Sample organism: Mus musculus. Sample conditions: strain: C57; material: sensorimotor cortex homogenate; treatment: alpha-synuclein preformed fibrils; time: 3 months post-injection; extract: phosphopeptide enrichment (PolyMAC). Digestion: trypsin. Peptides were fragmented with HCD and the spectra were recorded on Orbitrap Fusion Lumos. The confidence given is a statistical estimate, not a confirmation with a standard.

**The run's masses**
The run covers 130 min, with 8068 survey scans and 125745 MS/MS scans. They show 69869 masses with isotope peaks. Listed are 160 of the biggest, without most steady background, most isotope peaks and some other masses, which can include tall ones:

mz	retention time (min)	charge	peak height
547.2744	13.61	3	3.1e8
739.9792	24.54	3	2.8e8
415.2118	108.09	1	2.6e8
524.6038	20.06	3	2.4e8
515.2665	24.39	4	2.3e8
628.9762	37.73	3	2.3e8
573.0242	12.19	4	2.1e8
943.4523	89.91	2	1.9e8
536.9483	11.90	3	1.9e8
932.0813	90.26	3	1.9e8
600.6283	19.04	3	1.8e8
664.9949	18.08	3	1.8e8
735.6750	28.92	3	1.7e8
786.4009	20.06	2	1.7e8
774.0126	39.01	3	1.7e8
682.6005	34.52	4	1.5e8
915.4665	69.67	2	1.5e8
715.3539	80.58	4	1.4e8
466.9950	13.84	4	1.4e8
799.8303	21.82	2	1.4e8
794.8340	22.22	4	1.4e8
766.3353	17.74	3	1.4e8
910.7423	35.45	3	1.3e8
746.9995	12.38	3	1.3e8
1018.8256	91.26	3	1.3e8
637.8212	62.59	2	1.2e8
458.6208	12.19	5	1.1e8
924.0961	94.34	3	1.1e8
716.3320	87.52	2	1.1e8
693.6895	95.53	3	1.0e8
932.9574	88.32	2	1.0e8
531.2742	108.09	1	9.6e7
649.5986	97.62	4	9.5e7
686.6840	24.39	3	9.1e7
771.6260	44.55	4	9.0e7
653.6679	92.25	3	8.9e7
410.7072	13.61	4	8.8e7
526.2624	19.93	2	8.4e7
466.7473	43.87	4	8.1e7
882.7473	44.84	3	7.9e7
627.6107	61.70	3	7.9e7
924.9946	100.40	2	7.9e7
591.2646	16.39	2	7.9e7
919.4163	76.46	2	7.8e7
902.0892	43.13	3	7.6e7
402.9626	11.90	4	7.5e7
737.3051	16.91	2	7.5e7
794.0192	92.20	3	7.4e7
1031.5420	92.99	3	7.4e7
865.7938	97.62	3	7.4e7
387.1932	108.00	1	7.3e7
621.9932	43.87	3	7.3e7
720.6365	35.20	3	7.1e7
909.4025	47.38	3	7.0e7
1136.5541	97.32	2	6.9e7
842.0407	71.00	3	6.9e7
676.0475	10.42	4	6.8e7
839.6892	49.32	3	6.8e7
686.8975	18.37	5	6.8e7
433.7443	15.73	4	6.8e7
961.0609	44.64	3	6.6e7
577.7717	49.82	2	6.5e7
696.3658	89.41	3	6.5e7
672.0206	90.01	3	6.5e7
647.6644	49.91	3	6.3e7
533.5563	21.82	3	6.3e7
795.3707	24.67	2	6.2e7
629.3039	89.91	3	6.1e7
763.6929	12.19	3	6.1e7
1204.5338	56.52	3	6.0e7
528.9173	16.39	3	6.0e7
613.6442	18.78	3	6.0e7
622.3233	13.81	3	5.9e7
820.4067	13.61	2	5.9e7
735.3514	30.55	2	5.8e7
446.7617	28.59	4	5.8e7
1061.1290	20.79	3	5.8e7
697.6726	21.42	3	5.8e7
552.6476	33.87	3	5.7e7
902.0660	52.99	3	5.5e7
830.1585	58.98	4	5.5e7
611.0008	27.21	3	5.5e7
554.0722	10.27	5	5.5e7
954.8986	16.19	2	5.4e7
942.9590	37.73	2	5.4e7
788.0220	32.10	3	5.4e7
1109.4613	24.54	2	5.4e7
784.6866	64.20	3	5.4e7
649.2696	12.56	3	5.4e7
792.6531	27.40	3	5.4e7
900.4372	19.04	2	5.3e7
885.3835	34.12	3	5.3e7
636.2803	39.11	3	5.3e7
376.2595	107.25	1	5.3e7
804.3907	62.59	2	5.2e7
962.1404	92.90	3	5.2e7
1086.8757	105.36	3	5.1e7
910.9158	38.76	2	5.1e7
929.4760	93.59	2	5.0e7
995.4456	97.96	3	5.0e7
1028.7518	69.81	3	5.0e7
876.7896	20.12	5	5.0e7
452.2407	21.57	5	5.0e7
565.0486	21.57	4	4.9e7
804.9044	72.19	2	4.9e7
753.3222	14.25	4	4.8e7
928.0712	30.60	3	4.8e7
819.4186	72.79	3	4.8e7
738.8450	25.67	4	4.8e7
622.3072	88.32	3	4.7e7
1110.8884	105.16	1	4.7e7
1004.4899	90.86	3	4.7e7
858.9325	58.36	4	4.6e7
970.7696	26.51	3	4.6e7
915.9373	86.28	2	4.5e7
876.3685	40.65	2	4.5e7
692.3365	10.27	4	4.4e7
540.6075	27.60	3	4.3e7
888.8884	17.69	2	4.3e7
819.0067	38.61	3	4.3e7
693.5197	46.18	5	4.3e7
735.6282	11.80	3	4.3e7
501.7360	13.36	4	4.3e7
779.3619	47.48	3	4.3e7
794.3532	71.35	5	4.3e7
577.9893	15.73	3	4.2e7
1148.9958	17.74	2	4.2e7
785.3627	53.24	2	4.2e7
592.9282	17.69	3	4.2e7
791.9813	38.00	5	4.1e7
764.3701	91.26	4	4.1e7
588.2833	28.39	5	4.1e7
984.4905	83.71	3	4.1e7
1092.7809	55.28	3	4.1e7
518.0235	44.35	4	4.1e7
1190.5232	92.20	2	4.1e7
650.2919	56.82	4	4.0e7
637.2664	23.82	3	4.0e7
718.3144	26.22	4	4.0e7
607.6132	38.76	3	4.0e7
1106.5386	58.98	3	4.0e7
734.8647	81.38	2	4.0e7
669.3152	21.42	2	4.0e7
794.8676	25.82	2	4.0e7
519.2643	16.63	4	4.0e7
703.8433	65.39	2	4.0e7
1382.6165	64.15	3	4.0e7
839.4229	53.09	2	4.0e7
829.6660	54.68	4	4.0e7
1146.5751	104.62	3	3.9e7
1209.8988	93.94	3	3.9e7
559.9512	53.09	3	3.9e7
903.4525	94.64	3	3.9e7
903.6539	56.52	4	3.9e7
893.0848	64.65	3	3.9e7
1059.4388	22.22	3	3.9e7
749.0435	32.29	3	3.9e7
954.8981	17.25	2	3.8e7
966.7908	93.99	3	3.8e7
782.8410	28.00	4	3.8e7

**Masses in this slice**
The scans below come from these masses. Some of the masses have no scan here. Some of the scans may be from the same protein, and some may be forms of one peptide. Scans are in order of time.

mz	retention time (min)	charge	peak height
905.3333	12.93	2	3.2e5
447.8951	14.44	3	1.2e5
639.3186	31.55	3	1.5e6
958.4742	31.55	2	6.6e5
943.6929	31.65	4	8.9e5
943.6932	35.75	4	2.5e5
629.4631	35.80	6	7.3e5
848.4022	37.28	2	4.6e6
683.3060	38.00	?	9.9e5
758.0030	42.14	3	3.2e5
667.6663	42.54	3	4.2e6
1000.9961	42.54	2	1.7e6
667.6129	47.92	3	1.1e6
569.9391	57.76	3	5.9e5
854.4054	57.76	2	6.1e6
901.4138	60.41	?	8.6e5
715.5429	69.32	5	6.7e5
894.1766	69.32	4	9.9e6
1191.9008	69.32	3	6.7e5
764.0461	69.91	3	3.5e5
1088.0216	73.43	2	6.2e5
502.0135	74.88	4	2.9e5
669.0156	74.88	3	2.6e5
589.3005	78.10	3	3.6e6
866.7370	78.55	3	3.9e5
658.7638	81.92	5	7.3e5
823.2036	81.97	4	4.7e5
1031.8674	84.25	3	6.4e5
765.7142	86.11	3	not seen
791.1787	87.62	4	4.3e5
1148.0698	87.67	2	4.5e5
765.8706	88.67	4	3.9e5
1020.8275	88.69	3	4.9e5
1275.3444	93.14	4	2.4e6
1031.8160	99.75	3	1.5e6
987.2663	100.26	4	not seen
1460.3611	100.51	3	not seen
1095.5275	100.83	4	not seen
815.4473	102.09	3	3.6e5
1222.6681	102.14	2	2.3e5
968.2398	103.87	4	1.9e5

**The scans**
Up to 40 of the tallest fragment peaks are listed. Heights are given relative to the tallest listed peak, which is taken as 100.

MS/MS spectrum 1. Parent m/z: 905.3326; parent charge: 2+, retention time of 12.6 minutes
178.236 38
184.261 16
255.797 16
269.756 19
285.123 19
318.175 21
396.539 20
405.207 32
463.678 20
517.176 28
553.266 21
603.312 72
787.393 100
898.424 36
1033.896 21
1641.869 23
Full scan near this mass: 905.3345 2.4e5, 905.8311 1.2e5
Marked peaks: 318.175: y(4), 405.207: y(5) +S, 603.312: y(7) +PT, 787.393: y(9) +PS, 898.424: y(10)-NH3, 285.123: b(3)-H3PO4
Match: S(+79.97)QSS(+79.97)DTEQPSPTSGGGK [less likely] / SQS(+79.97)S(+79.97)DTEQPSPTSGGGK [less likely] / S(+79.97)QSSDT(+79.97)EQPSPTSGGGK [less likely] / SQS(+79.97)SDT(+79.97)EQPSPTSGGGK [less likely]

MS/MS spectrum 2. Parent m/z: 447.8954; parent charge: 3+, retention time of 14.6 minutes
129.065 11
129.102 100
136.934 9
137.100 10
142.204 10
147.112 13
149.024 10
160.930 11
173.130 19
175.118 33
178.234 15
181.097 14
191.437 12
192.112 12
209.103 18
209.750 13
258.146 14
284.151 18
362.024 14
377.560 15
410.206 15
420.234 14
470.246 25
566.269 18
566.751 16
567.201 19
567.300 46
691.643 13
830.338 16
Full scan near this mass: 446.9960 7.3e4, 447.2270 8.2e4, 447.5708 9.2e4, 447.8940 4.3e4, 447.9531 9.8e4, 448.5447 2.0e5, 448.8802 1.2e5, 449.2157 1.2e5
Marked peaks: no ion series assigned
Match: no confident match

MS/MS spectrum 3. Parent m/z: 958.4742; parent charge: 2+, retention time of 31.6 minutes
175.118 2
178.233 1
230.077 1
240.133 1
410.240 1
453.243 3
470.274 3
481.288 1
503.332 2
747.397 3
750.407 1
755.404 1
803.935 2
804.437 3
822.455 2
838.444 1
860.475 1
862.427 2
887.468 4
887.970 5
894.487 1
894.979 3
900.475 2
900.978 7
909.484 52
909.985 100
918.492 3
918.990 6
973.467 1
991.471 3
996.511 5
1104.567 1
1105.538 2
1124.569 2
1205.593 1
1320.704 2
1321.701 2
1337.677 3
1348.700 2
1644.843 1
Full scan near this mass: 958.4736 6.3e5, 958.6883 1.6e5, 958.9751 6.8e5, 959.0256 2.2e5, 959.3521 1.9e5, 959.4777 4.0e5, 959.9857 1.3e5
Marked peaks: 175.118: y(1) +R, 470.274: y(4) +PPT, 755.404: y(7) +PST, 996.511: y(10) +PGS, 1124.569: y(12) +GA, 1337.677: y(15) +GGV, 747.397: y(16)++ +R, 803.935: y(17)++ +L, 453.243: y(4)-NH3, 838.444: y(18)-H3PO4++, 481.288: b(5)-H3PO4, 822.455: b(10)-H3PO4, 1348.700: b(16)-H3PO4, 909.484: p-H3PO4++, 804.437: y(17)++ M+1, 909.985: p-H3PO4++ M+1
Match: AAS(+79.97)LRGGVGAPGSPSTPPTR [highly likely]

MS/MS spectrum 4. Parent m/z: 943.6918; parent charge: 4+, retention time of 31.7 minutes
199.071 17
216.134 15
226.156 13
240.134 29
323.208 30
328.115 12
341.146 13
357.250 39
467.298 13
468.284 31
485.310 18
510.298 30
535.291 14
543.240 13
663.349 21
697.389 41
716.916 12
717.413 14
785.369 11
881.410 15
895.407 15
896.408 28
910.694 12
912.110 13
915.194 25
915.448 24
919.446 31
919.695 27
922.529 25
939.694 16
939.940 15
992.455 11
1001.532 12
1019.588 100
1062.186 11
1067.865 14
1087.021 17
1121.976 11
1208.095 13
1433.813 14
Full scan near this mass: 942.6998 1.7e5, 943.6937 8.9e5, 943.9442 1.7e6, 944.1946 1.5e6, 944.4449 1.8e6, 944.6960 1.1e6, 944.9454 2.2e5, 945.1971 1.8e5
Marked peaks: 357.250: y(3) +PLK, 485.310: y(4) +Q, 697.389: y(6) +PD, 922.529: y(8) +PK, 1019.588: y(9) +P, 510.298: y(9)++, 716.916: y(13)++, 467.298: y(4)-H2O, 468.284: y(4)-NH3, 939.940: y(16)-H2O++, 199.071: b(2)-H2O, 328.115: b(3)-H2O, 543.240: b(5)-H2O, 785.369: b(7)-H2O, 216.134: internal KS, 226.156: internal KP, 323.208: internal KPP, 341.146: internal PDQ, 535.291: internal PPKPD, 663.349: internal PPKPDQ, 717.413: y(13)++ M+1
Match: ESEKSLENETLNKEEDC(+57.02)HS(+79.97)PTSKPPKPDQPLK [less likely] / ES(+79.97)EKSLENETLNKEEDC(+57.02)HSPTSKPPKPDQPLK [less likely]

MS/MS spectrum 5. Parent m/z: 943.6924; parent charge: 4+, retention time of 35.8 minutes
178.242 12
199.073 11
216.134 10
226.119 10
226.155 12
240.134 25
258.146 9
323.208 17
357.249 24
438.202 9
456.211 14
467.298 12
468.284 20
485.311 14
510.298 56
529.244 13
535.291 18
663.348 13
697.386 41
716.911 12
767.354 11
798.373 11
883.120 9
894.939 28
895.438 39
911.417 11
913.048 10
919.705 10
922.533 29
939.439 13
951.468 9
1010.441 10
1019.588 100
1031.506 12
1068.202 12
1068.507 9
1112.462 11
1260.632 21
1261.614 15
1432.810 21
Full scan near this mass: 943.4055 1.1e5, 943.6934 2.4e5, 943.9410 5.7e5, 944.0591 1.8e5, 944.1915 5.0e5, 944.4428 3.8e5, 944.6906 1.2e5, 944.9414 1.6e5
Marked peaks: 357.249: y(3) +PLK, 485.311: y(4) +Q, 697.386: y(6) +PD, 922.533: y(8) +PK, 1019.588: y(9) +P, 510.298: y(9)++, 1432.810: y(13), 716.911: y(13)++, 467.298: y(4)-H2O, 468.284: y(4)-NH3, 199.073: b(2)-H2O, 456.211: b(4)-H2O, 939.439: p-NH3++++, 216.134: internal KS, 226.119: internal QP, 226.155: internal KP, 240.134: internal EK-H2O, 258.146: internal EK, 323.208: internal KPP, 663.348: internal PPKPDQ
Match: ESEKSLENETLNKEEDC(+57.02)HS(+79.97)PTSKPPKPDQPLK [less likely] / ES(+79.97)EKSLENETLNKEEDC(+57.02)HSPTSKPPKPDQPLK [less likely] / ESEKS(+79.97)LENETLNKEEDC(+57.02)HSPTSKPPKPDQPLK [less likely]

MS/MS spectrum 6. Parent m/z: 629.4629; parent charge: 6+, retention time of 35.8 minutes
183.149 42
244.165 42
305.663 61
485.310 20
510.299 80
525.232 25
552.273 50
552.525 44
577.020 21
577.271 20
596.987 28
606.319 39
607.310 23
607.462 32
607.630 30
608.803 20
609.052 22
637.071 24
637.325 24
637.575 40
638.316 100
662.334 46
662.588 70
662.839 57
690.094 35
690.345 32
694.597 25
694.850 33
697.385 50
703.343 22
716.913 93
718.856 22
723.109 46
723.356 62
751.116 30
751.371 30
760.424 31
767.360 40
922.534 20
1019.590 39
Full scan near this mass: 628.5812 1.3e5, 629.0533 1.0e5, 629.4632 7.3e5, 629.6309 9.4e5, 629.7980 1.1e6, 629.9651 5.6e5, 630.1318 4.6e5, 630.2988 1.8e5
Marked peaks: 485.310: y(4), 697.385: y(6) +PD, 922.534: y(8) +PK, 1019.590: y(9) +P, 510.299: y(9)++, 716.913: y(13)++, 760.424: y(14)++ +S, 606.319: y(16)+++ +C(+57.02)H
Match: ESEKS(+79.97)LENETLNKEEDC(+57.02)HSPTSKPPKPDQPLK [less likely] / ES(+79.97)EKSLENETLNKEEDC(+57.02)HSPTSKPPKPDQPLK [less likely]

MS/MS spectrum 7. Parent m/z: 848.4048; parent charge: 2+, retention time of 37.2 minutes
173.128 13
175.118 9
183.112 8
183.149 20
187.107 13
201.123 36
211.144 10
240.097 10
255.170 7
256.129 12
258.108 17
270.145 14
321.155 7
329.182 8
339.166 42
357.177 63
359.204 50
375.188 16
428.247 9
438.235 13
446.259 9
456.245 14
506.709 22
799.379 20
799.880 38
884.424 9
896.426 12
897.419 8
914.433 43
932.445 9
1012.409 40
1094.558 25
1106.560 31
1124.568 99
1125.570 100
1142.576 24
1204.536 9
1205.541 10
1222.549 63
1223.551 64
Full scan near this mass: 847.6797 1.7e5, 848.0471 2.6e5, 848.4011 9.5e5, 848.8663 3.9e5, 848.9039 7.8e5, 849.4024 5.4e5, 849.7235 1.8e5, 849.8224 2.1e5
Marked peaks: 175.118: y(1) +R, 359.204: y(3) +PS, 1012.409: y(10), 506.709: y(10)++, 1222.549: y(12) +PL, 201.123: b(2) +VT, 375.188: b(4) +SS, 914.433: y(10)-H3PO4, 1124.568: y(12)-H3PO4, 1204.536: y(12)-H2O, 183.112: b(2)-H2O, 270.145: b(3)-H2O, 357.177: b(4)-H2O, 456.245: b(5)-H2O, 173.128: a(2), 183.149: internal PL-CO, 187.107: internal SV, 211.144: internal PL, 1125.570: y(12)-H3PO4 M+1, 1205.541: y(12)-H2O M+1, 1223.551: y(12) M+1
Match: VTSSVPLPSGGTSS(+79.97)PSR [more likely than not] / VTSSVPLPSGGTS(+79.97)SPSR [less likely] / VTSSVPLPSGGT(+79.97)SSPSR [less likely] / VTSSVPLPS(+79.97)GGTSSPSR [less likely]

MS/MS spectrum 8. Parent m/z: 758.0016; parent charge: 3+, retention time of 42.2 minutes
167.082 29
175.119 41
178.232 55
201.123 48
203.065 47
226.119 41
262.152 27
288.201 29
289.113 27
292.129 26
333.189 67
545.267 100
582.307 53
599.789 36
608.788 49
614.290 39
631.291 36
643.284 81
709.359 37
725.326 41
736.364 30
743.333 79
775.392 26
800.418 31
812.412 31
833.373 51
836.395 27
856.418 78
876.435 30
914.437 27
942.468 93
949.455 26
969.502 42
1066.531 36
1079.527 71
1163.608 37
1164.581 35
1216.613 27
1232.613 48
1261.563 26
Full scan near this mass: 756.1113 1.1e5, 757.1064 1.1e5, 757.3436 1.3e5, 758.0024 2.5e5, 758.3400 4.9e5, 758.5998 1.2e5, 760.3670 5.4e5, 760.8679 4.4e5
Marked peaks: 175.119: y(1) +R, 262.152: y(2) +S, 333.189: y(3) +A, 545.267: y(5) +PD, 1261.563: y(11), 631.291: y(11)++, 203.065: b(2) +SD, 614.290: y(6)-H3PO4, 743.333: y(7)-H3PO4, 856.418: y(8)-H3PO4, 969.502: y(9)-H3PO4, 1163.608: y(11)-H3PO4, 582.307: y(11)-H3PO4++
Match: SDSQQAVKS(+79.97)PPLLES(+79.97)PDASR [more likely than not] / SDS(+79.97)QQAVKSPPLLES(+79.97)PDASR [less likely]

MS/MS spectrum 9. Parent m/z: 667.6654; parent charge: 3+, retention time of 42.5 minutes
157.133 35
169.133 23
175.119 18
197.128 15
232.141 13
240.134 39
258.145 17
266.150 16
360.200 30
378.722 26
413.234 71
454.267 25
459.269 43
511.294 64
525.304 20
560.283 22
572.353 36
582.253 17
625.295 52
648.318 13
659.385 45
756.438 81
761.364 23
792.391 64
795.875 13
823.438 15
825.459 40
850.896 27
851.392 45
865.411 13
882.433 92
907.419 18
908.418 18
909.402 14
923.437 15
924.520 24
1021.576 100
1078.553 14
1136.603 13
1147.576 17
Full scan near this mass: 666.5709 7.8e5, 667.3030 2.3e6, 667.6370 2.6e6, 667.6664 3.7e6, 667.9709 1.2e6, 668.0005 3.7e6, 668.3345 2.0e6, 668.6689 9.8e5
Marked peaks: 175.119: y(1) +R, 232.141: y(2) +G, 360.200: y(3) +Q, 459.269: y(4) +V, 572.353: y(5) +L, 659.385: y(6) +S, 756.438: y(7) +P, 378.722: y(7)++, 923.437: y(8) +S(+79.97), 560.283: y(10)++ +PV, 258.145: b(2) +KE, 454.267: b(4) +PV, 525.304: b(5) +A, 882.433: b(8) +NQD, 1078.553: b(10) +PV, 825.459: y(8)-H3PO4, 413.234: y(8)-H3PO4++, 924.520: y(9)-H3PO4, 1021.576: y(10)-H3PO4, 511.294: y(10)-H3PO4++, 1136.603: y(11)-H3PO4, 823.438: y(16)-H3PO4++, 240.134: b(2)-H2O, 865.411: b(8)-NH3, 1147.576: b(11)-H3PO4, 169.133: internal PV-CO, 197.128: internal PV, 625.295: internal PVANQD
Match: KEPVANQDPVS(+79.97)PSLVQGR [almost certain]

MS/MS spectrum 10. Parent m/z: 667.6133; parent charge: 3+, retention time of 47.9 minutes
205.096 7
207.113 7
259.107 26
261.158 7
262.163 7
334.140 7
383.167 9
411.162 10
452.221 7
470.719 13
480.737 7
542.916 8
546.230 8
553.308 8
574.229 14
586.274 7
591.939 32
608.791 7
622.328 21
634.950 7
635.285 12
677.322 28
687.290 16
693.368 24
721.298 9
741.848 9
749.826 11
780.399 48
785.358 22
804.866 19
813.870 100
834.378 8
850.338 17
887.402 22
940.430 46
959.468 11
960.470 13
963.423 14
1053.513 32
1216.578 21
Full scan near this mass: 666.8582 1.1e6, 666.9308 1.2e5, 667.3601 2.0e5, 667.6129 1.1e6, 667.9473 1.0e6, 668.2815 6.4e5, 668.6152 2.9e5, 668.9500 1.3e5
Marked peaks: 553.308: y(4), 334.140: b(3) +(+42.01)-SFG, 850.338: b(7), 963.423: b(8) +L, 622.328: y(5)-H3PO4, 693.368: y(6)-H3PO4, 780.399: y(7)-H3PO4, 940.430: y(8)-H3PO4, 470.719: y(8)-H3PO4++, 1053.513: y(9)-H3PO4, 1216.578: y(10)-H3PO4, 608.791: y(10)-H3PO4++, 677.322: y(11)-H3PO4++, 741.848: y(12)-H3PO4++, 785.358: y(13)-H3PO4++, 813.870: y(14)-H3PO4++, 887.402: y(15)-H3PO4++, 259.107: b(2)-H2O, 634.950: p-H3PO4+++, 205.096: internal FG, 411.162: internal GSEH, 635.285: p-H3PO4+++ M+1
Match: (+42.01)-SFGSEHYLC(+57.02)SAS(+79.97)SYRK [highly likely] / (+42.01)-SFGSEHYLC(+57.02)SASS(+79.97)YRK [less likely]

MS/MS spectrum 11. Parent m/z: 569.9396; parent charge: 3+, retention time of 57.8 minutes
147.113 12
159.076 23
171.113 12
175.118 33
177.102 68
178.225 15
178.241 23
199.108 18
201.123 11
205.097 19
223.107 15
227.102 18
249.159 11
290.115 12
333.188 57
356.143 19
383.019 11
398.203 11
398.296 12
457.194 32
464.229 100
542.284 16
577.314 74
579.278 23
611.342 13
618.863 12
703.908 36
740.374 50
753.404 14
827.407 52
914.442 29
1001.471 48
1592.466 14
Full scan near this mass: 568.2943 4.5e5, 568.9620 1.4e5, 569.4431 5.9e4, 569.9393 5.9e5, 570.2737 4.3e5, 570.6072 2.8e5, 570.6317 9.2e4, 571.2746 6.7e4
Marked peaks: 175.118: y(1) +R, 333.188: y(3) +SA, 464.229: y(4) +M, 577.314: y(5) +L, 740.374: y(6) +Y, 827.407: y(7) +S, 914.442: y(8) +S, 1001.471: y(9) +S, 159.076: b(2) +SA, 579.278: b(6), 171.113: internal GL, 290.115: internal MSA
Match: SAYSGLQSSSYLMSAR [almost certain]

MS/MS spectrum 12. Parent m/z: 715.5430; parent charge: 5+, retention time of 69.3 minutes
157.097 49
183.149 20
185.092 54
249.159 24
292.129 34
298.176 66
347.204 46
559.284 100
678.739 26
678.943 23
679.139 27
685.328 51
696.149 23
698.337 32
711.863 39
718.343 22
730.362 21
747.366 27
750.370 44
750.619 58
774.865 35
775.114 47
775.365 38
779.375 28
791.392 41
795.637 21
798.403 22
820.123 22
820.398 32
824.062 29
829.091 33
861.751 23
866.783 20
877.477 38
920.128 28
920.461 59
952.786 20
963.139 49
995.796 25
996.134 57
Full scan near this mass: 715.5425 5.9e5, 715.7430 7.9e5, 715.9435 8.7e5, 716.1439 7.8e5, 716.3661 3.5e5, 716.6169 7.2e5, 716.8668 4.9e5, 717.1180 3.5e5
Marked peaks: 347.204: y(3) +TAR, 559.284: y(5) +PD, 824.062: y(23)+++, 861.751: y(24)+++ +L, 952.786: y(26)+++ +C(+57.02)L, 995.796: y(27)+++ +E, 185.092: b(2) +SP, 298.176: b(3) +L, 718.343: b(6) +YQE, 685.328: y(7)-H3PO4, 798.403: y(8)-H3PO4, 774.865: y(15)-H3PO4++, 157.097: a(2), 775.365: y(15)-H3PO4++ M+1, 996.134: y(27)+++ M+1
Match: SPLYQEC(+57.02)LLAEAEGRPLREPGSSHLGS(+79.97)PDTAR [highly likely]

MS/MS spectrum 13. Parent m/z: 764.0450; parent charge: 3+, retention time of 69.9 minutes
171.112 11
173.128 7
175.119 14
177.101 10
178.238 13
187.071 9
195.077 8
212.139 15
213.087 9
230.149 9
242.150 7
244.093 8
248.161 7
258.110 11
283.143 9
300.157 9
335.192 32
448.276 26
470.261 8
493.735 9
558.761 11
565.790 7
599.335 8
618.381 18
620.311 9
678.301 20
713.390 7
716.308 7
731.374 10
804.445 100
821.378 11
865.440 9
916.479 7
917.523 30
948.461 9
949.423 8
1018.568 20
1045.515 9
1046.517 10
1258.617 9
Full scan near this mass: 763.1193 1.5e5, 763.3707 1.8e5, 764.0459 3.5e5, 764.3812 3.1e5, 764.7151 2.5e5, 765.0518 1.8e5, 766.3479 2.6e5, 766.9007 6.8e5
Marked peaks: 248.161: y(2) +TK, 335.192: y(3) +S, 448.276: y(4) +I, 618.381: y(6) +AV, 804.445: y(8) +GE, 917.523: y(9) +L, 1018.568: y(10) +T, 230.149: b(2) +KT, 212.139: b(2)-H2O, 916.479: b(9)-H3PO4, 678.301: b(12)-H2O++, 171.112: internal LG, 187.071: internal GE, 244.093: internal GEG, 258.110: internal GEA, 300.157: internal LGE
Match: KTS(+79.97)KVGEGFEETLGEAVISTK [about even] / KTS(+79.97)KVGEGFEETLGEAVLSTK [about even] / KT(+79.97)SKVGEGFEETLGEAVISTK [less likely]

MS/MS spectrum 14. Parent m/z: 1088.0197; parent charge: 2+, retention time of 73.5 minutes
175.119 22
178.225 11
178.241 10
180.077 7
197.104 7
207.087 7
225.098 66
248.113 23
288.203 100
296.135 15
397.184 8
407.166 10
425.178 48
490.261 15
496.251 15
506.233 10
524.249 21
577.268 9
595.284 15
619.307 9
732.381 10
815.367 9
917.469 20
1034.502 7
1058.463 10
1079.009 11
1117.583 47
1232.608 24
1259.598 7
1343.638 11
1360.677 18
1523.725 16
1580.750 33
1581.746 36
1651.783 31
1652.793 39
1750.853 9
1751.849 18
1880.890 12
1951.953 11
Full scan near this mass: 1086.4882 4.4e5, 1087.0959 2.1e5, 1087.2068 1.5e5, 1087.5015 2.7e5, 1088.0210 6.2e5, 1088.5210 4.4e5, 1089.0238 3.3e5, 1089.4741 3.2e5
Marked peaks: 175.119: y(1) +R, 288.203: y(2) +L, 490.261: y(4) +SD, 619.307: y(5) +E, 732.381: y(6) +L, 917.469: y(8) +GQ, 1117.583: y(10) +SI, 1232.608: y(11) +D, 1360.677: y(12) +Q, 1523.725: y(13) +Y, 1580.750: y(14) +G, 1651.783: y(15) +A, 1750.853: y(16) +V, 225.098: b(2) +HS, 296.135: b(3) +A, 425.178: b(4) +E, 524.249: b(5) +V, 595.284: b(6) +A, 815.367: b(8) +GY, 1058.463: b(10) +QD, 1343.638: y(12)-NH3, 207.087: b(2)-H2O, 407.166: b(4)-H2O, 506.233: b(5)-H2O, 577.268: b(6)-H2O, 197.104: a(2), 397.184: a(4), 496.251: a(5), 1079.009: p-H2O++, 1581.746: y(14) M+1, 1652.793: y(15) M+1, 1751.849: y(16) M+1
Match: HSAEVAGYQDSIGQLESDLR [almost certain]

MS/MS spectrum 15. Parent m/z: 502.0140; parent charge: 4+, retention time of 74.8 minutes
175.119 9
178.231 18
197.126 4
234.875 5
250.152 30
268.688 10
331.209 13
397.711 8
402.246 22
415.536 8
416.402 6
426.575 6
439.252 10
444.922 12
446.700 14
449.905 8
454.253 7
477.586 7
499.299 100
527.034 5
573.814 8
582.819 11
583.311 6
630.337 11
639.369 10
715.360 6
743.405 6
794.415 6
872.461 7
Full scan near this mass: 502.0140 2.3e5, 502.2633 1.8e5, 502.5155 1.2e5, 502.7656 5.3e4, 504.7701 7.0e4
Marked peaks: 175.119: y(1) +R, 331.209: y(3) +VG, 402.246: y(4) +A, 499.299: y(5) +P, 250.152: y(5)++, 630.337: y(6) +M, 872.461: y(8) +EL, 446.700: b(7)++, 794.415: b(7)-H3PO4, 397.711: b(7)-H3PO4++, 454.253: b(8)-H3PO4++, 582.819: b(10)-H3PO4++, 639.369: b(11)-H3PO4++
Match: RKPS(+79.97)LDDLKELMPAVGR [almost certain]

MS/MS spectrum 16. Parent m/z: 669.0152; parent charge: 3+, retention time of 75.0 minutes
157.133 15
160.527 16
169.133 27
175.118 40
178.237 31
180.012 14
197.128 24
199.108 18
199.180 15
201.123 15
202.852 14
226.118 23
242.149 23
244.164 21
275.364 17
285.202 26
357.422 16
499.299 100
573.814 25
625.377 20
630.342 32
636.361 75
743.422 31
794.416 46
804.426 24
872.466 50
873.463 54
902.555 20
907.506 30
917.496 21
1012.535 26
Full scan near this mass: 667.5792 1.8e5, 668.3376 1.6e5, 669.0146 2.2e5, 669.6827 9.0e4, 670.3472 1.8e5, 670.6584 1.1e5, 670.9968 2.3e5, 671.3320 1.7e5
The same neutral mass as scan 15, in a different charge state and at about the same time. Recurring here: that scan's y(1), y(5), y(6) and y(8).
Marked peaks: 175.118: y(1) +R, 499.299: y(5), 630.342: y(6) +M, 743.422: y(7) +L, 872.466: y(8) +E, 285.202: b(2) +RK, 794.416: b(7)-H3PO4, 907.506: b(8)-H3PO4, 636.361: p-H3PO4+++, 873.463: y(8) M+1
Match: RKPS(+79.97)LDDLKELMPAVGR [almost certain]

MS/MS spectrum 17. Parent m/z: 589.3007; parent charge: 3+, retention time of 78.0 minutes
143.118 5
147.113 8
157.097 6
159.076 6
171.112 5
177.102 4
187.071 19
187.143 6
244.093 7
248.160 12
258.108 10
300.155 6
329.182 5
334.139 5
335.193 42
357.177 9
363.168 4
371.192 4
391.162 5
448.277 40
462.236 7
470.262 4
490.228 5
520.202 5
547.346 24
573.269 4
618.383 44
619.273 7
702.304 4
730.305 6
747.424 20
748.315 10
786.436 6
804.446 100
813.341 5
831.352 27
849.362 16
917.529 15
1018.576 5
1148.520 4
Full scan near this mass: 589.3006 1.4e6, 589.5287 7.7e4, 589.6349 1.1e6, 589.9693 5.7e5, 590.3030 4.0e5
Marked peaks: 147.113: y(1) +K, 248.160: y(2) +T, 335.193: y(3) +S, 448.277: y(4) +I, 547.346: y(5) +V, 618.383: y(6) +A, 747.424: y(7) +E, 804.446: y(8) +G, 917.529: y(9) +L, 1018.576: y(10) +T, 157.097: b(2) +VG, 490.228: b(5) +EGF, 619.273: b(6) +E, 748.315: b(7) +E, 849.362: b(8) +T, 1148.520: b(11) +LGE, 786.436: y(8)-H2O, 730.305: b(7)-H2O, 831.352: b(8)-H2O, 462.236: a(5), 143.118: internal LG-CO, 159.076: internal GE-CO, 171.112: internal LG, 187.071: internal GE, 244.093: internal GEG, 258.108: internal GEA, 300.155: internal LGE, 334.139: internal EGF, 357.177: internal GEAV, 371.192: internal LGEA, 391.162: internal GEGF
Match: VGEGFEETLGEAVISTK [about even] / VGEGFEETLGEAVLSTK [about even]

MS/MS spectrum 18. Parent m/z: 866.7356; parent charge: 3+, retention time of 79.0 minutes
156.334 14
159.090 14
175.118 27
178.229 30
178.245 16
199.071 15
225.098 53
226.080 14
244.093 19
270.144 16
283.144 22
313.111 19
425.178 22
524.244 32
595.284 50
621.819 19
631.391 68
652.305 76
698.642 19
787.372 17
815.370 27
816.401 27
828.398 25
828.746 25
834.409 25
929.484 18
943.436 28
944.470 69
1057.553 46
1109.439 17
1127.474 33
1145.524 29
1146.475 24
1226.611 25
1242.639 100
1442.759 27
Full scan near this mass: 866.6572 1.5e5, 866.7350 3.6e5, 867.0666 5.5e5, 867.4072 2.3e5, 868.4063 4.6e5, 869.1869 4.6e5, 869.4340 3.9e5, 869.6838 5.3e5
Against scan 14, this peptide measures about 423.16 Da heavier. The peaks in common include that scan's b(2), b(4), b(5), b(6) and b(8).
Marked peaks: 631.391: y(5), 828.398: y(14)++, 225.098: b(2) +HS, 425.178: b(4) +AE, 524.244: b(5) +V, 595.284: b(6) +A, 652.305: b(7) +G, 815.370: b(8) +Y, 943.436: b(9) +Q, 944.470: y(8)-H3PO4, 1057.553: y(9)-H3PO4, 1242.639: y(11)-H3PO4, 621.819: y(11)-H3PO4++, 1442.759: y(13)-H3PO4, 1127.474: b(11)-H2O, 787.372: a(8), 244.093: internal QD
Match: HSAEVAGYQDSIGQLES(+79.97)DLRNTK [almost certain]

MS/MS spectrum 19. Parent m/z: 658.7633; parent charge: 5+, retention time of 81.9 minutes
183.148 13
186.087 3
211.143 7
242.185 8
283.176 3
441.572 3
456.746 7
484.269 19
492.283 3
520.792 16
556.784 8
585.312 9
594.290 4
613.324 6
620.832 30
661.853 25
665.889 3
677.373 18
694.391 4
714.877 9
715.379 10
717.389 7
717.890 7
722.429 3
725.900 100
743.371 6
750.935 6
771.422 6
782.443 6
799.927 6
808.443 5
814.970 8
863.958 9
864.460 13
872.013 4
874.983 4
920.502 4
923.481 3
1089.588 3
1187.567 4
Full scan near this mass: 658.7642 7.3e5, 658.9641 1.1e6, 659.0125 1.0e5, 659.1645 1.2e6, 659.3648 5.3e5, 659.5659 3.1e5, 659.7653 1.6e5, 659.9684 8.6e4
Marked peaks: 492.283: y(8)++, 520.792: y(9)++ +G, 585.312: y(10)++ +E, 620.832: y(11)++ +A, 677.373: y(12)++ +L, 725.900: y(13)++ +P, 484.269: y(13)+++, 782.443: y(14)++ +L, 874.983: y(16)++ +GQ, 242.185: b(2) +LK, 714.877: b(13)++, 771.422: b(14)++ +L, 799.927: b(15)++ +G, 863.958: b(16)++ +Q, 920.502: b(17)++ +L, 717.389: y(13)-NH3++, 665.889: b(13)-H3PO4++, 722.429: b(14)-H3PO4++, 750.935: b(15)-H3PO4++, 814.970: b(16)-H3PO4++, 183.148: internal LP-CO, 186.087: internal GQ, 211.143: internal LP, 283.176: internal KPG, 715.379: b(13)++ M+1, 717.890: y(13)-NH3++ M+1, 864.460: b(16)++ M+1
Match: LKPGKS(+79.97)LPLGVEELGQLPLAEGPC(+57.02)GRPLRK [highly likely]

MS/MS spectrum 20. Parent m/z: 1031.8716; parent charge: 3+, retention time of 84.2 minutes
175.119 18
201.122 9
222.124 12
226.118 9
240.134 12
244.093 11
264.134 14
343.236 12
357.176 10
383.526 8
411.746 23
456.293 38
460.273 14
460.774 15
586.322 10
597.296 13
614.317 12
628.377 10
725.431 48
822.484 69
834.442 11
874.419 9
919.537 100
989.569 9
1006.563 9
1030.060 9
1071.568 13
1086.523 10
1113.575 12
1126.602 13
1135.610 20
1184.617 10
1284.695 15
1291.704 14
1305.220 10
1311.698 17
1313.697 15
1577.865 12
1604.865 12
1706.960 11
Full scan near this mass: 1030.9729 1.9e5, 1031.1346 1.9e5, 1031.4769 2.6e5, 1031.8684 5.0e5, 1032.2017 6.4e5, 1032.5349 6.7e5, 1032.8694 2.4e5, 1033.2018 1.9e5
Marked peaks: 175.119: y(1) +R, 456.293: y(4) +PLA, 628.377: y(6) +TA, 725.431: y(7) +P, 822.484: y(8) +P, 411.746: y(8)++, 919.537: y(9) +P, 460.273: y(9)++, 1006.563: y(10) +S, 201.122: b(2) +LS, 614.317: b(6), 1311.698: b(12), 1604.865: b(15) +PPV, 240.134: b(3)-H2O, 597.296: b(6)-NH3, 1184.617: b(23)-H3PO4++, 586.322: a(6), 244.093: internal NE, 357.176: internal INE, 460.774: y(9)++ M+1
Match: LSGINEIPRPFSPPVTS(+79.97)NTSPPPTAPLAR [less likely] / LSGINEIPRPFSPPVTSNTS(+79.97)PPPTAPLAR [less likely] / LSGINEIPRPFSPPVT(+79.97)SNTSPPPTAPLAR [less likely] / LSGINEIPRPFSPPVTSNT(+79.97)SPPPTAPLAR [less likely]

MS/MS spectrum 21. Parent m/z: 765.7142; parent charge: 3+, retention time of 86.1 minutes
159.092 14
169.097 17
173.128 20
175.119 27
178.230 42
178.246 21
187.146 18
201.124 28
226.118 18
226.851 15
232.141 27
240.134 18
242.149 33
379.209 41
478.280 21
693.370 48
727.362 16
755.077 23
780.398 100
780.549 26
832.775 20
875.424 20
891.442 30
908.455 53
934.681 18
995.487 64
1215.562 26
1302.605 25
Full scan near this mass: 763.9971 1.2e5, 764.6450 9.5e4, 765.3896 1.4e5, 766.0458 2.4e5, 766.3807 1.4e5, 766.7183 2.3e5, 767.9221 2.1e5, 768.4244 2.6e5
Marked peaks: 175.119: y(1) +R, 232.141: y(2) +G, 379.209: y(3) +F, 478.280: y(4) +V, 693.370: y(6) +SQ, 780.398: y(7) +S, 908.455: y(8) +Q, 995.487: y(9) +S, 1215.562: y(11) +GY, 1302.605: y(12) +S, 201.124: b(2) +LS, 891.442: y(8)-NH3, 173.128: a(2)
Match: LSFTSVGSITSGYSQSSQVFGR [almost certain]

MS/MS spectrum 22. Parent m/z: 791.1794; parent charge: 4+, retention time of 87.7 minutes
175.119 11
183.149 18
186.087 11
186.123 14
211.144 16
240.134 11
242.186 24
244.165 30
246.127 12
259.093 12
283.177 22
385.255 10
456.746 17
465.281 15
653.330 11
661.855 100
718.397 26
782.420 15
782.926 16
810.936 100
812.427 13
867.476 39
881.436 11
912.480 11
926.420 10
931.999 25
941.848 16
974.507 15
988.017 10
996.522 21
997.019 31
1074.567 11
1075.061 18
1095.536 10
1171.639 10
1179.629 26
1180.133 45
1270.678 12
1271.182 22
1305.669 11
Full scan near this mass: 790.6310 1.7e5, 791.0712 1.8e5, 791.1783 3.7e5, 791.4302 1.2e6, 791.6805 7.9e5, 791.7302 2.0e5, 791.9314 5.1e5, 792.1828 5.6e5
Compared with scan 19, this peptide measures about 128.09 Da lighter. Recurring here: that scan's b(2). Moved by the same mass, divided by the ion's charge: scan 19's y(9)++ to 456.746 (y(8)++ here), y(13)++ to 661.855 (y(12)++ here), y(14)++ to 718.397 (y(13)++ here), y(16)++ to 810.936 (y(15)++ here).
Marked peaks: 175.119: y(1) +R, 385.255: y(3) +PL, 912.480: y(8), 456.746: y(8)++, 661.855: y(12)++, 718.397: y(13)++ +L, 782.420: y(14)++ +Q, 810.936: y(15)++ +G, 867.476: y(16)++ +L, 931.999: y(17)++ +E, 996.522: y(18)++ +E, 1074.567: y(20)++ +GV, 1179.629: y(22)++ +PL, 242.186: b(2) +LK, 1095.536: y(10)-NH3, 1305.669: y(12)-NH3, 988.017: y(18)-NH3++, 1270.678: y(24)-H3PO4++, 183.149: internal LP-CO, 186.087: internal GQ, 186.123: internal GK, 211.144: internal LP, 259.093: internal EE, 283.177: internal KPG, 782.926: y(14)++ M+1, 997.019: y(18)++ M+1, 1075.061: y(20)++ M+1, 1180.133: y(22)++ M+1, 1271.182: y(24)-H3PO4++ M+1
Match: LKPGKS(+79.97)LPLGVEELGQLPLAEGPC(+57.02)GRPLR [almost certain]

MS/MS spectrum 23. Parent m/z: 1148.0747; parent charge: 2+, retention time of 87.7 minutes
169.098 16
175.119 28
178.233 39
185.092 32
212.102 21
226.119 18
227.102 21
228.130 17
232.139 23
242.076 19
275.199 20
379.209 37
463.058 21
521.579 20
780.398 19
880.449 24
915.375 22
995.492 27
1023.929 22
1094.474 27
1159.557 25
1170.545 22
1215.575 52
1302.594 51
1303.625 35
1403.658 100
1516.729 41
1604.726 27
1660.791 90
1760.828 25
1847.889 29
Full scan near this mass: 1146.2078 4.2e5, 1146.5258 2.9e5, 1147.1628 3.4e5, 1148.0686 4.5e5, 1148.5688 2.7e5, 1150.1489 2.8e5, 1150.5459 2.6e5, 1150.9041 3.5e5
The same neutral mass as scan 21, at another charge, but 2 min later. Recurring here: scan 21's y(1), y(2), y(3), y(7), y(9), y(11) and y(12).
Marked peaks: 175.119: y(1) +R, 232.139: y(2) +G, 379.209: y(3) +F, 780.398: y(7), 995.492: y(9) +SQ, 1215.575: y(11) +GY, 1302.594: y(12) +S, 1403.658: y(13) +T, 1516.729: y(14) +I, 1660.791: y(16) +GS
Match: LSFTSVGSITSGYSQSSQVFGR [highly likely]

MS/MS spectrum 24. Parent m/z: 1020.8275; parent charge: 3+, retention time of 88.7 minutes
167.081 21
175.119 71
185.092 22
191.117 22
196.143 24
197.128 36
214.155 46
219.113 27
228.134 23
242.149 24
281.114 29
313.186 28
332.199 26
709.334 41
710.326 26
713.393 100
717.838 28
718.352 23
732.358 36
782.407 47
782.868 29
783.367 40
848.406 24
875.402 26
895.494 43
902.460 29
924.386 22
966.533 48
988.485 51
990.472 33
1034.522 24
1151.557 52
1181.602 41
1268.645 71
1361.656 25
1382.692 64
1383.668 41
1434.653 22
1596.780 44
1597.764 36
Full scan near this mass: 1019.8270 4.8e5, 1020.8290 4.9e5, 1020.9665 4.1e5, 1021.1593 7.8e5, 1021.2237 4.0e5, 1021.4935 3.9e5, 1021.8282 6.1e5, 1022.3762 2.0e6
Marked peaks: 175.119: y(1) +R, 713.393: y(6), 242.149: b(2) +QL, 313.186: b(3) +A, 717.838: b(12)++, 782.407: y(7)-H3PO4, 895.494: y(8)-H3PO4, 966.533: y(9)-H3PO4, 1268.645: y(12)-H3PO4, 875.402: b(8)-NH3, 988.485: b(9)-NH3, 782.868: b(13)-NH3++, 990.472: b(17)-NH3++, 214.155: a(2), 197.128: internal PV, 228.134: internal NI, 783.367: b(13)-NH3++ M+1
Match: QLAQEAHNIYHEFLSSQALS(+79.97)PVNIDR [highly likely]

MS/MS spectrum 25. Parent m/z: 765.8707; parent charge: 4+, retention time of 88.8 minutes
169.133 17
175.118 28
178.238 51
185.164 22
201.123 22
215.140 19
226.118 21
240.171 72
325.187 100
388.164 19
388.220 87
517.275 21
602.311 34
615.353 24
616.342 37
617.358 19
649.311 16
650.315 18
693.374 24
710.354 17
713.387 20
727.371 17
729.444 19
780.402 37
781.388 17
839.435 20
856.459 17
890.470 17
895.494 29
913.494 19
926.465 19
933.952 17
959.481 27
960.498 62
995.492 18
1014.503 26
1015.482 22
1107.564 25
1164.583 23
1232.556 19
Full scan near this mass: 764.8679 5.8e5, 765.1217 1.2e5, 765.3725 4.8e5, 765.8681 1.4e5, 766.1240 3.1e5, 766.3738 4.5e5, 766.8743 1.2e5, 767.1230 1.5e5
Marked peaks: 175.118: y(1) +R, 517.275: y(4) +NID, 616.342: y(5) +V, 713.387: y(6) +P, 895.494: y(8)-H3PO4
Match: QLAQEAHNIYHEFLSSQALS(+79.97)PVNIDR [about even] / QLAQEAHNIY(+79.97)HEFLSSQALSPVNIDR [less likely]

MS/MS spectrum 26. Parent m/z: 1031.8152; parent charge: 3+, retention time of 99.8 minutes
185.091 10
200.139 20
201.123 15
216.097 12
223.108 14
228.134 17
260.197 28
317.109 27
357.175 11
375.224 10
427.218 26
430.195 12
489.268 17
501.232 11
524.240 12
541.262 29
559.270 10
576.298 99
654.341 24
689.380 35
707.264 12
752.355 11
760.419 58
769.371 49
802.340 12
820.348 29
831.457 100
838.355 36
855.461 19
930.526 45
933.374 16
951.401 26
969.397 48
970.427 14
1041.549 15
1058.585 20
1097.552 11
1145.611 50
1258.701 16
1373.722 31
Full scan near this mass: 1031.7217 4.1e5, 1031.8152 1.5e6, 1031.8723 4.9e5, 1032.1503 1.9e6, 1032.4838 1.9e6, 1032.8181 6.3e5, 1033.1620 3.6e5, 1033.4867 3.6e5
Marked peaks: 260.197: y(2) +LK, 375.224: y(3) +D, 489.268: y(4) +N, 576.298: y(5) +S, 689.380: y(6) +I, 760.419: y(7) +A, 831.457: y(8) +A, 930.526: y(9) +V, 1058.585: y(10) +Q, 1145.611: y(11) +S, 1258.701: y(12) +L, 1373.722: y(13) +D, 559.270: y(5)-NH3, 1041.549: y(10)-NH3, 838.355: b(9)-H3PO4, 969.397: b(10)-H3PO4, 185.091: internal PS, 200.139: internal NL-CO, 201.123: internal SL, 216.097: internal SQ, 228.134: internal NL, 317.109: internal SND, 357.175: internal LEN, 427.218: internal PSLE, 430.195: internal ISND, 541.262: internal PSLEN, 654.341: internal PSLENL
Match: S(+79.97)YSSSSGSLMPSLENLDLSQVAAISNDLK [less likely] / SYSS(+79.97)SSGSLMPSLENLDLSQVAAISNDLK [less likely] / SYS(+79.97)SSSGSLMPSLENLDLSQVAAISNDLK [less likely] / SYSSS(+79.97)SGSLMPSLENLDLSQVAAISNDLK [less likely]

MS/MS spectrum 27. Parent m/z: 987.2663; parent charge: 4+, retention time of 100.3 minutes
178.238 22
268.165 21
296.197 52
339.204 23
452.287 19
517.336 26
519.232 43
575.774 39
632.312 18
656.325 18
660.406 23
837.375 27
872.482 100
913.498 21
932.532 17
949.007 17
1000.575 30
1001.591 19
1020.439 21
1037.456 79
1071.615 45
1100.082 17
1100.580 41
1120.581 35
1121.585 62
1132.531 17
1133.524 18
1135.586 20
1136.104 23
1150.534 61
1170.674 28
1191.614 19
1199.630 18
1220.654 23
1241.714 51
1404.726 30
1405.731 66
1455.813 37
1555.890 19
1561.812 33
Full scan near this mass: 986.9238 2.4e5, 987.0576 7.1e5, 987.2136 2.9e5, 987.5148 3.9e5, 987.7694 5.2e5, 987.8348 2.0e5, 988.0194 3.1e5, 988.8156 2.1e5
Marked peaks: 660.406: y(6), 872.482: y(8) +PD, 1000.575: y(9) +K, 1071.615: y(10) +A, 1170.674: y(11) +V, 1241.714: y(12) +A, 1455.813: y(14) +DV, 913.498: y(18)++, 949.007: y(19)++ +A, 1100.082: y(22)++ +SSQ, 1135.586: y(23)++ +A, 1199.630: y(24)++ +Q, 837.375: b(7), 1037.456: b(9) +AE, 519.232: b(9)++, 1150.534: b(10) +L, 575.774: b(10)++, 632.312: b(11)++ +L, 1020.439: b(9)-NH3, 1132.531: b(10)-H2O, 1133.524: b(10)-NH3, 1100.580: y(22)++ M+1
Match: QVHDEEVAELLATLQASSQAAAEVDVAVAKPDLTSALR [highly likely]

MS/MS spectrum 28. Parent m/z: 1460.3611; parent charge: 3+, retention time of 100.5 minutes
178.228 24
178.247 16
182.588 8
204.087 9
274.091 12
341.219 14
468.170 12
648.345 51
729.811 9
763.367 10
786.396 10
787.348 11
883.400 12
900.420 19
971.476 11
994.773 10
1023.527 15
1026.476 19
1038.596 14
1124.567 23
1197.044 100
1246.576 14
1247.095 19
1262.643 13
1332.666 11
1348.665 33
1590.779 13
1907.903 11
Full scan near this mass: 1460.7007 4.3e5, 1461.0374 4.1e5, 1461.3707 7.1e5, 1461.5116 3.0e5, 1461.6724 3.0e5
Marked peaks: 648.345: y(6), 763.367: y(7) +D, 1023.527: y(9) +FI, 1124.567: y(10) +T, 1348.665: y(12) +SH, 1590.779: y(14) +EI, 1907.903: y(16) +WM, 1026.476: y(18)++ +GS, 1197.044: y(21)++ +PED, 1246.576: y(22)++ +V, 900.420: b(8), 883.400: b(8)-NH3
Match: LLSENEDVLAEFATGQVAVPEDGSWMEISHTFIDYGPGVR [highly likely]

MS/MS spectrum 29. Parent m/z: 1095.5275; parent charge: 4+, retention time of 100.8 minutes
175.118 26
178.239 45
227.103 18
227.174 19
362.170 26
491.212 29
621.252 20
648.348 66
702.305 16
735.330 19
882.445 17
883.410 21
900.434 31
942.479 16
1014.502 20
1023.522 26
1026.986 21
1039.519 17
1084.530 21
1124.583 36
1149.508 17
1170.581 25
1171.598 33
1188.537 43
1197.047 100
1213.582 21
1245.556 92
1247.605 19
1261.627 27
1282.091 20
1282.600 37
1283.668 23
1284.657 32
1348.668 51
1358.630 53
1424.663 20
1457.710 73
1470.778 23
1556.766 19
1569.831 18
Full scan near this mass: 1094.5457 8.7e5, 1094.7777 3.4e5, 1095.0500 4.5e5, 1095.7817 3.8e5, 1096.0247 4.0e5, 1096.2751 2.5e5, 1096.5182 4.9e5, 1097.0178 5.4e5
Same neutral mass as scan 28, at another charge and at about the same time. Shared peaks include scan 28's b(8), y(6), y(9), y(10), y(12) and y(21)++.
Marked peaks: 175.118: y(1) +R, 648.348: y(6), 1023.522: y(9) +FID, 1124.583: y(10) +T, 1261.627: y(11) +H, 1348.668: y(12) +S, 1197.047: y(21)++, 1282.091: y(23)++ +AV, 227.174: b(2) +LL, 900.434: b(8), 1213.582: b(11) +LAE, 1188.537: y(21)-NH3++, 883.410: b(8)-NH3, 1282.600: y(23)++ M+1
Match: LLSENEDVLAEFATGQVAVPEDGSWMEISHTFIDYGPGVR [highly likely]
Probably co-isolated: AGYTDQVVIGMDVAASEFYR [z=2] - 735.330: b(7), 1245.556: y(11), 1358.630: y(12), 1457.710: y(13), 1556.766: y(14)

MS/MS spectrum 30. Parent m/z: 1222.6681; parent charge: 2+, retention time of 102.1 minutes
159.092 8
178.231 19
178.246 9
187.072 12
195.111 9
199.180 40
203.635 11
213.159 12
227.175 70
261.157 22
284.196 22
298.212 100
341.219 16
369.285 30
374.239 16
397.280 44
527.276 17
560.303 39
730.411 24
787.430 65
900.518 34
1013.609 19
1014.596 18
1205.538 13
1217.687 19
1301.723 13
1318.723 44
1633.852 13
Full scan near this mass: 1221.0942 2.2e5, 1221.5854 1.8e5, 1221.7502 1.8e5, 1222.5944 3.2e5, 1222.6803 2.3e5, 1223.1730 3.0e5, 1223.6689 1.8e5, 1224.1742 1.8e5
Marked peaks: 261.157: y(2) +NK, 374.239: y(3) +L, 560.303: y(5) +GE, 730.411: y(7) +GI, 787.430: y(8) +G, 900.518: y(9) +L, 1217.687: y(12) +GFL, 1318.723: y(13) +T, 227.175: b(2) +LI, 298.212: b(3) +A, 397.280: b(4) +V, 199.180: a(2), 369.285: a(4), 187.072: internal GE, 213.159: internal VI, 284.196: internal IAV, 341.219: internal AVIG
Match: LIAVIGDEDTVTGFLLGGIGELNK [almost certain]

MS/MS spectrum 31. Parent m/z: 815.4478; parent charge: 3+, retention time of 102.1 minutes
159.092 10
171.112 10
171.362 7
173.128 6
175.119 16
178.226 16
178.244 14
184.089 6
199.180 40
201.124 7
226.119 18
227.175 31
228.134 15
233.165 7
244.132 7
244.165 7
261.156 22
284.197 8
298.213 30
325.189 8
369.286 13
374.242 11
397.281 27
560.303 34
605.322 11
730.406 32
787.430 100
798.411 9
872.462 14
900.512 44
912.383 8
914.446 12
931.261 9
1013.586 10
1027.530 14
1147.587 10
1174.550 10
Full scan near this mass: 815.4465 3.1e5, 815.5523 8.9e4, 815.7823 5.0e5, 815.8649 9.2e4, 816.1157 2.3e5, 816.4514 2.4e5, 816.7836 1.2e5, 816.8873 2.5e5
The same neutral mass as scan 30, in a different charge state and at about the same time. Recurring here: scan 30's b(3), b(4), y(2), y(3), y(5), y(7), y(8) and y(9).
Marked peaks: 261.156: y(2) +NK, 374.242: y(3) +L, 560.303: y(5) +GE, 730.406: y(7) +GI, 787.430: y(8) +G, 900.512: y(9) +L, 227.175: b(2) +LI, 298.213: b(3) +A, 397.281: b(4) +V, 1027.530: b(10), 244.132: y(2)-NH3, 199.180: a(2), 369.286: a(4), 171.112: internal AV, 173.128: internal TV-CO, 201.124: internal TV, 228.134: internal LN, 284.197: internal IAV
Match: LIAVIGDEDTVTGFLLGGIGELNK [highly likely]

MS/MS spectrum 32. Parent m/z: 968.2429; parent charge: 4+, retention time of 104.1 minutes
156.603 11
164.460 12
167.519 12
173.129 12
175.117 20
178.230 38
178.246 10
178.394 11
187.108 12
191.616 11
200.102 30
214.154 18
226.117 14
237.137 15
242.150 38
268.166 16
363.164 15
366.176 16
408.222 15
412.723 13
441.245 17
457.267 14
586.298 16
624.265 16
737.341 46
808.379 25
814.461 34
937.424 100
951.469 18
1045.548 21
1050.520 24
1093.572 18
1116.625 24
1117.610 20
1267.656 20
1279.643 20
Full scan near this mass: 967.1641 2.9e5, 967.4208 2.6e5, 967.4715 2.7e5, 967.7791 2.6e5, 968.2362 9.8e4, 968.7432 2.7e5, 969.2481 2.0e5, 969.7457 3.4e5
Marked peaks: 814.461: y(8), 1116.625: y(11) +SSK, 237.137: b(2) +VH, 366.176: b(3) +E, 624.265: b(5) +EE, 737.341: b(6) +I, 808.379: b(7) +A, 937.424: b(8) +E, 1050.520: b(9) +L, 363.164: internal QYA, 441.245: internal LQAQ
Match: VHEEEIAELQAQIQYAQISVEMDVSSKPDLSAALK [highly likely]

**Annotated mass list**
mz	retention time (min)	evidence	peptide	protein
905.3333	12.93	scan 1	S(+79.97)QSS(+79.97)DTEQPSPTSGGGK (only a guess)	Eif4b, if the peptide is right
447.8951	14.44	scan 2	unknown	-
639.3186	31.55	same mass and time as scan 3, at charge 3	AAS(+79.97)LRGGVGAPGSPSTPPTR	Ppm1h
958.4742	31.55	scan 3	AAS(+79.97)LRGGVGAPGSPSTPPTR	Ppm1h
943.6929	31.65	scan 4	ESEKSLENETLNKEEDC(+57.02)HS(+79.97)PTSKPPKPDQPLK (only a guess)	Eif4b, if the peptide is right
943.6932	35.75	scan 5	ESEKSLENETLNKEEDC(+57.02)HS(+79.97)PTSKPPKPDQPLK (only a guess)	Eif4b, if the peptide is right
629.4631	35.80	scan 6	ESEKS(+79.97)LENETLNKEEDC(+57.02)HSPTSKPPKPDQPLK (only a guess)	Eif4b, if the peptide is right
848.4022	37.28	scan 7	VTSSVPLPSGGTSS(+79.97)PSR (site uncertain)	Snx17
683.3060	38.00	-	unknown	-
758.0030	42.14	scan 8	SDSQQAVKS(+79.97)PPLLES(+79.97)PDASR (site uncertain)	Snx17
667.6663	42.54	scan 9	KEPVANQDPVS(+79.97)PSLVQGR	Chrm2
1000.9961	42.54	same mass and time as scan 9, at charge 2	KEPVANQDPVS(+79.97)PSLVQGR	Chrm2
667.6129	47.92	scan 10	(+42.01)-SFGSEHYLC(+57.02)SAS(+79.97)SYRK (site uncertain)	Ina
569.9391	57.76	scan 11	SAYSGLQSSSYLMSAR	Nefl
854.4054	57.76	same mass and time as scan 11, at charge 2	SAYSGLQSSSYLMSAR	Nefl
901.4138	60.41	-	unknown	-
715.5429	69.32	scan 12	SPLYQEC(+57.02)LLAEAEGRPLREPGSSHLGS(+79.97)PDTAR	Rgs14
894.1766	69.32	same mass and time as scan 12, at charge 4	SPLYQEC(+57.02)LLAEAEGRPLREPGSSHLGS(+79.97)PDTAR	Rgs14
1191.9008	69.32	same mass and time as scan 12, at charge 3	SPLYQEC(+57.02)LLAEAEGRPLREPGSSHLGS(+79.97)PDTAR	Rgs14
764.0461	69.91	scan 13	KTS(+79.97)KVGEGFEETLGEAVISTK (site uncertain)	Ina
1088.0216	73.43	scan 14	HSAEVAGYQDSIGQLESDLR	Ina
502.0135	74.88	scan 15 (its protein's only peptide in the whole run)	RKPS(+79.97)LDDLKELMPAVGR	Herc4 (rests on one peptide)
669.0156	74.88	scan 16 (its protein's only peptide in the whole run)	RKPS(+79.97)LDDLKELMPAVGR	Herc4 (rests on one peptide)
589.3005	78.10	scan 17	VGEGFEETLGEAVISTK (I or L uncertain)	Ina
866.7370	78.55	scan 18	HSAEVAGYQDSIGQLES(+79.97)DLRNTK	Ina
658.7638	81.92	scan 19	LKPGKS(+79.97)LPLGVEELGQLPLAEGPC(+57.02)GRPLRK	Rgs14
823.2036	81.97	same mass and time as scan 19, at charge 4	LKPGKS(+79.97)LPLGVEELGQLPLAEGPC(+57.02)GRPLRK	Rgs14
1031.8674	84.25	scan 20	LSGINEIPRPFSPPVTS(+79.97)NTSPPPTAPLAR (site uncertain)	Fcho2
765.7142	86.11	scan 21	LSFTSVGSITSGYSQSSQVFGR	Nefl
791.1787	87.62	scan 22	LKPGKS(+79.97)LPLGVEELGQLPLAEGPC(+57.02)GRPLR	Rgs14
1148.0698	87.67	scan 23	LSFTSVGSITSGYSQSSQVFGR	Nefl
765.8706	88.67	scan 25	QLAQEAHNIYHEFLSSQALS(+79.97)PVNIDR (only a guess)	Rgs14, if the peptide is right
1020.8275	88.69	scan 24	QLAQEAHNIYHEFLSSQALS(+79.97)PVNIDR	Rgs14
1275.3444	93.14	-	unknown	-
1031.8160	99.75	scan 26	S(+79.97)YSSSSGSLMPSLENLDLSQVAAISNDLK (only a guess)	Nefl, if the peptide is right
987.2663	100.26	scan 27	QVHDEEVAELLATLQASSQAAAEVDVAVAKPDLTSALR	Ina
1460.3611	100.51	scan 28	LLSENEDVLAEFATGQVAVPEDGSWMEISHTFIDYGPGVR	Fbxo2
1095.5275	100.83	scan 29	LLSENEDVLAEFATGQVAVPEDGSWMEISHTFIDYGPGVR	Fbxo2
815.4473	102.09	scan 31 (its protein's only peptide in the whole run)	LIAVIGDEDTVTGFLLGGIGELNK	Atp6v1f (rests on one peptide)
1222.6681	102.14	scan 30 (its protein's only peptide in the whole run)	LIAVIGDEDTVTGFLLGGIGELNK	Atp6v1f (rests on one peptide)
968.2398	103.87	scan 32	VHEEEIAELQAQIQYAQISVEMDVSSKPDLSAALK	Nefl

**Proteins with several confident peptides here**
- Scans 7 and 8: 2 peptides of Sorting nexin-17 (Snx17, Q8BVL3). These scans cover residues 323-339 and 407-426 of its 470 residues.
- Scans 10, 13, 14, 17, 18 and 27: 6 peptides of Alpha-internexin (Ina, P46660). These scans cover residues 2-17, 229-266, 347-369 and 464-484 of its 501 residues.
- Scans 11, 21, 23 and 32: 3 peptides of Neurofilament light polypeptide (Nefl, P08551). These scans cover residues 226-260 and 401-438 of its 543 residues. Scan 26 may belong here too.
- Scans 12, 19, 22 and 24: 4 peptides of Regulator of G-protein signaling 14 (Rgs14, P97492). These scans cover residues 113-138, 177-208 and 213-242 of its 547 residues. Scan 25 may belong here too.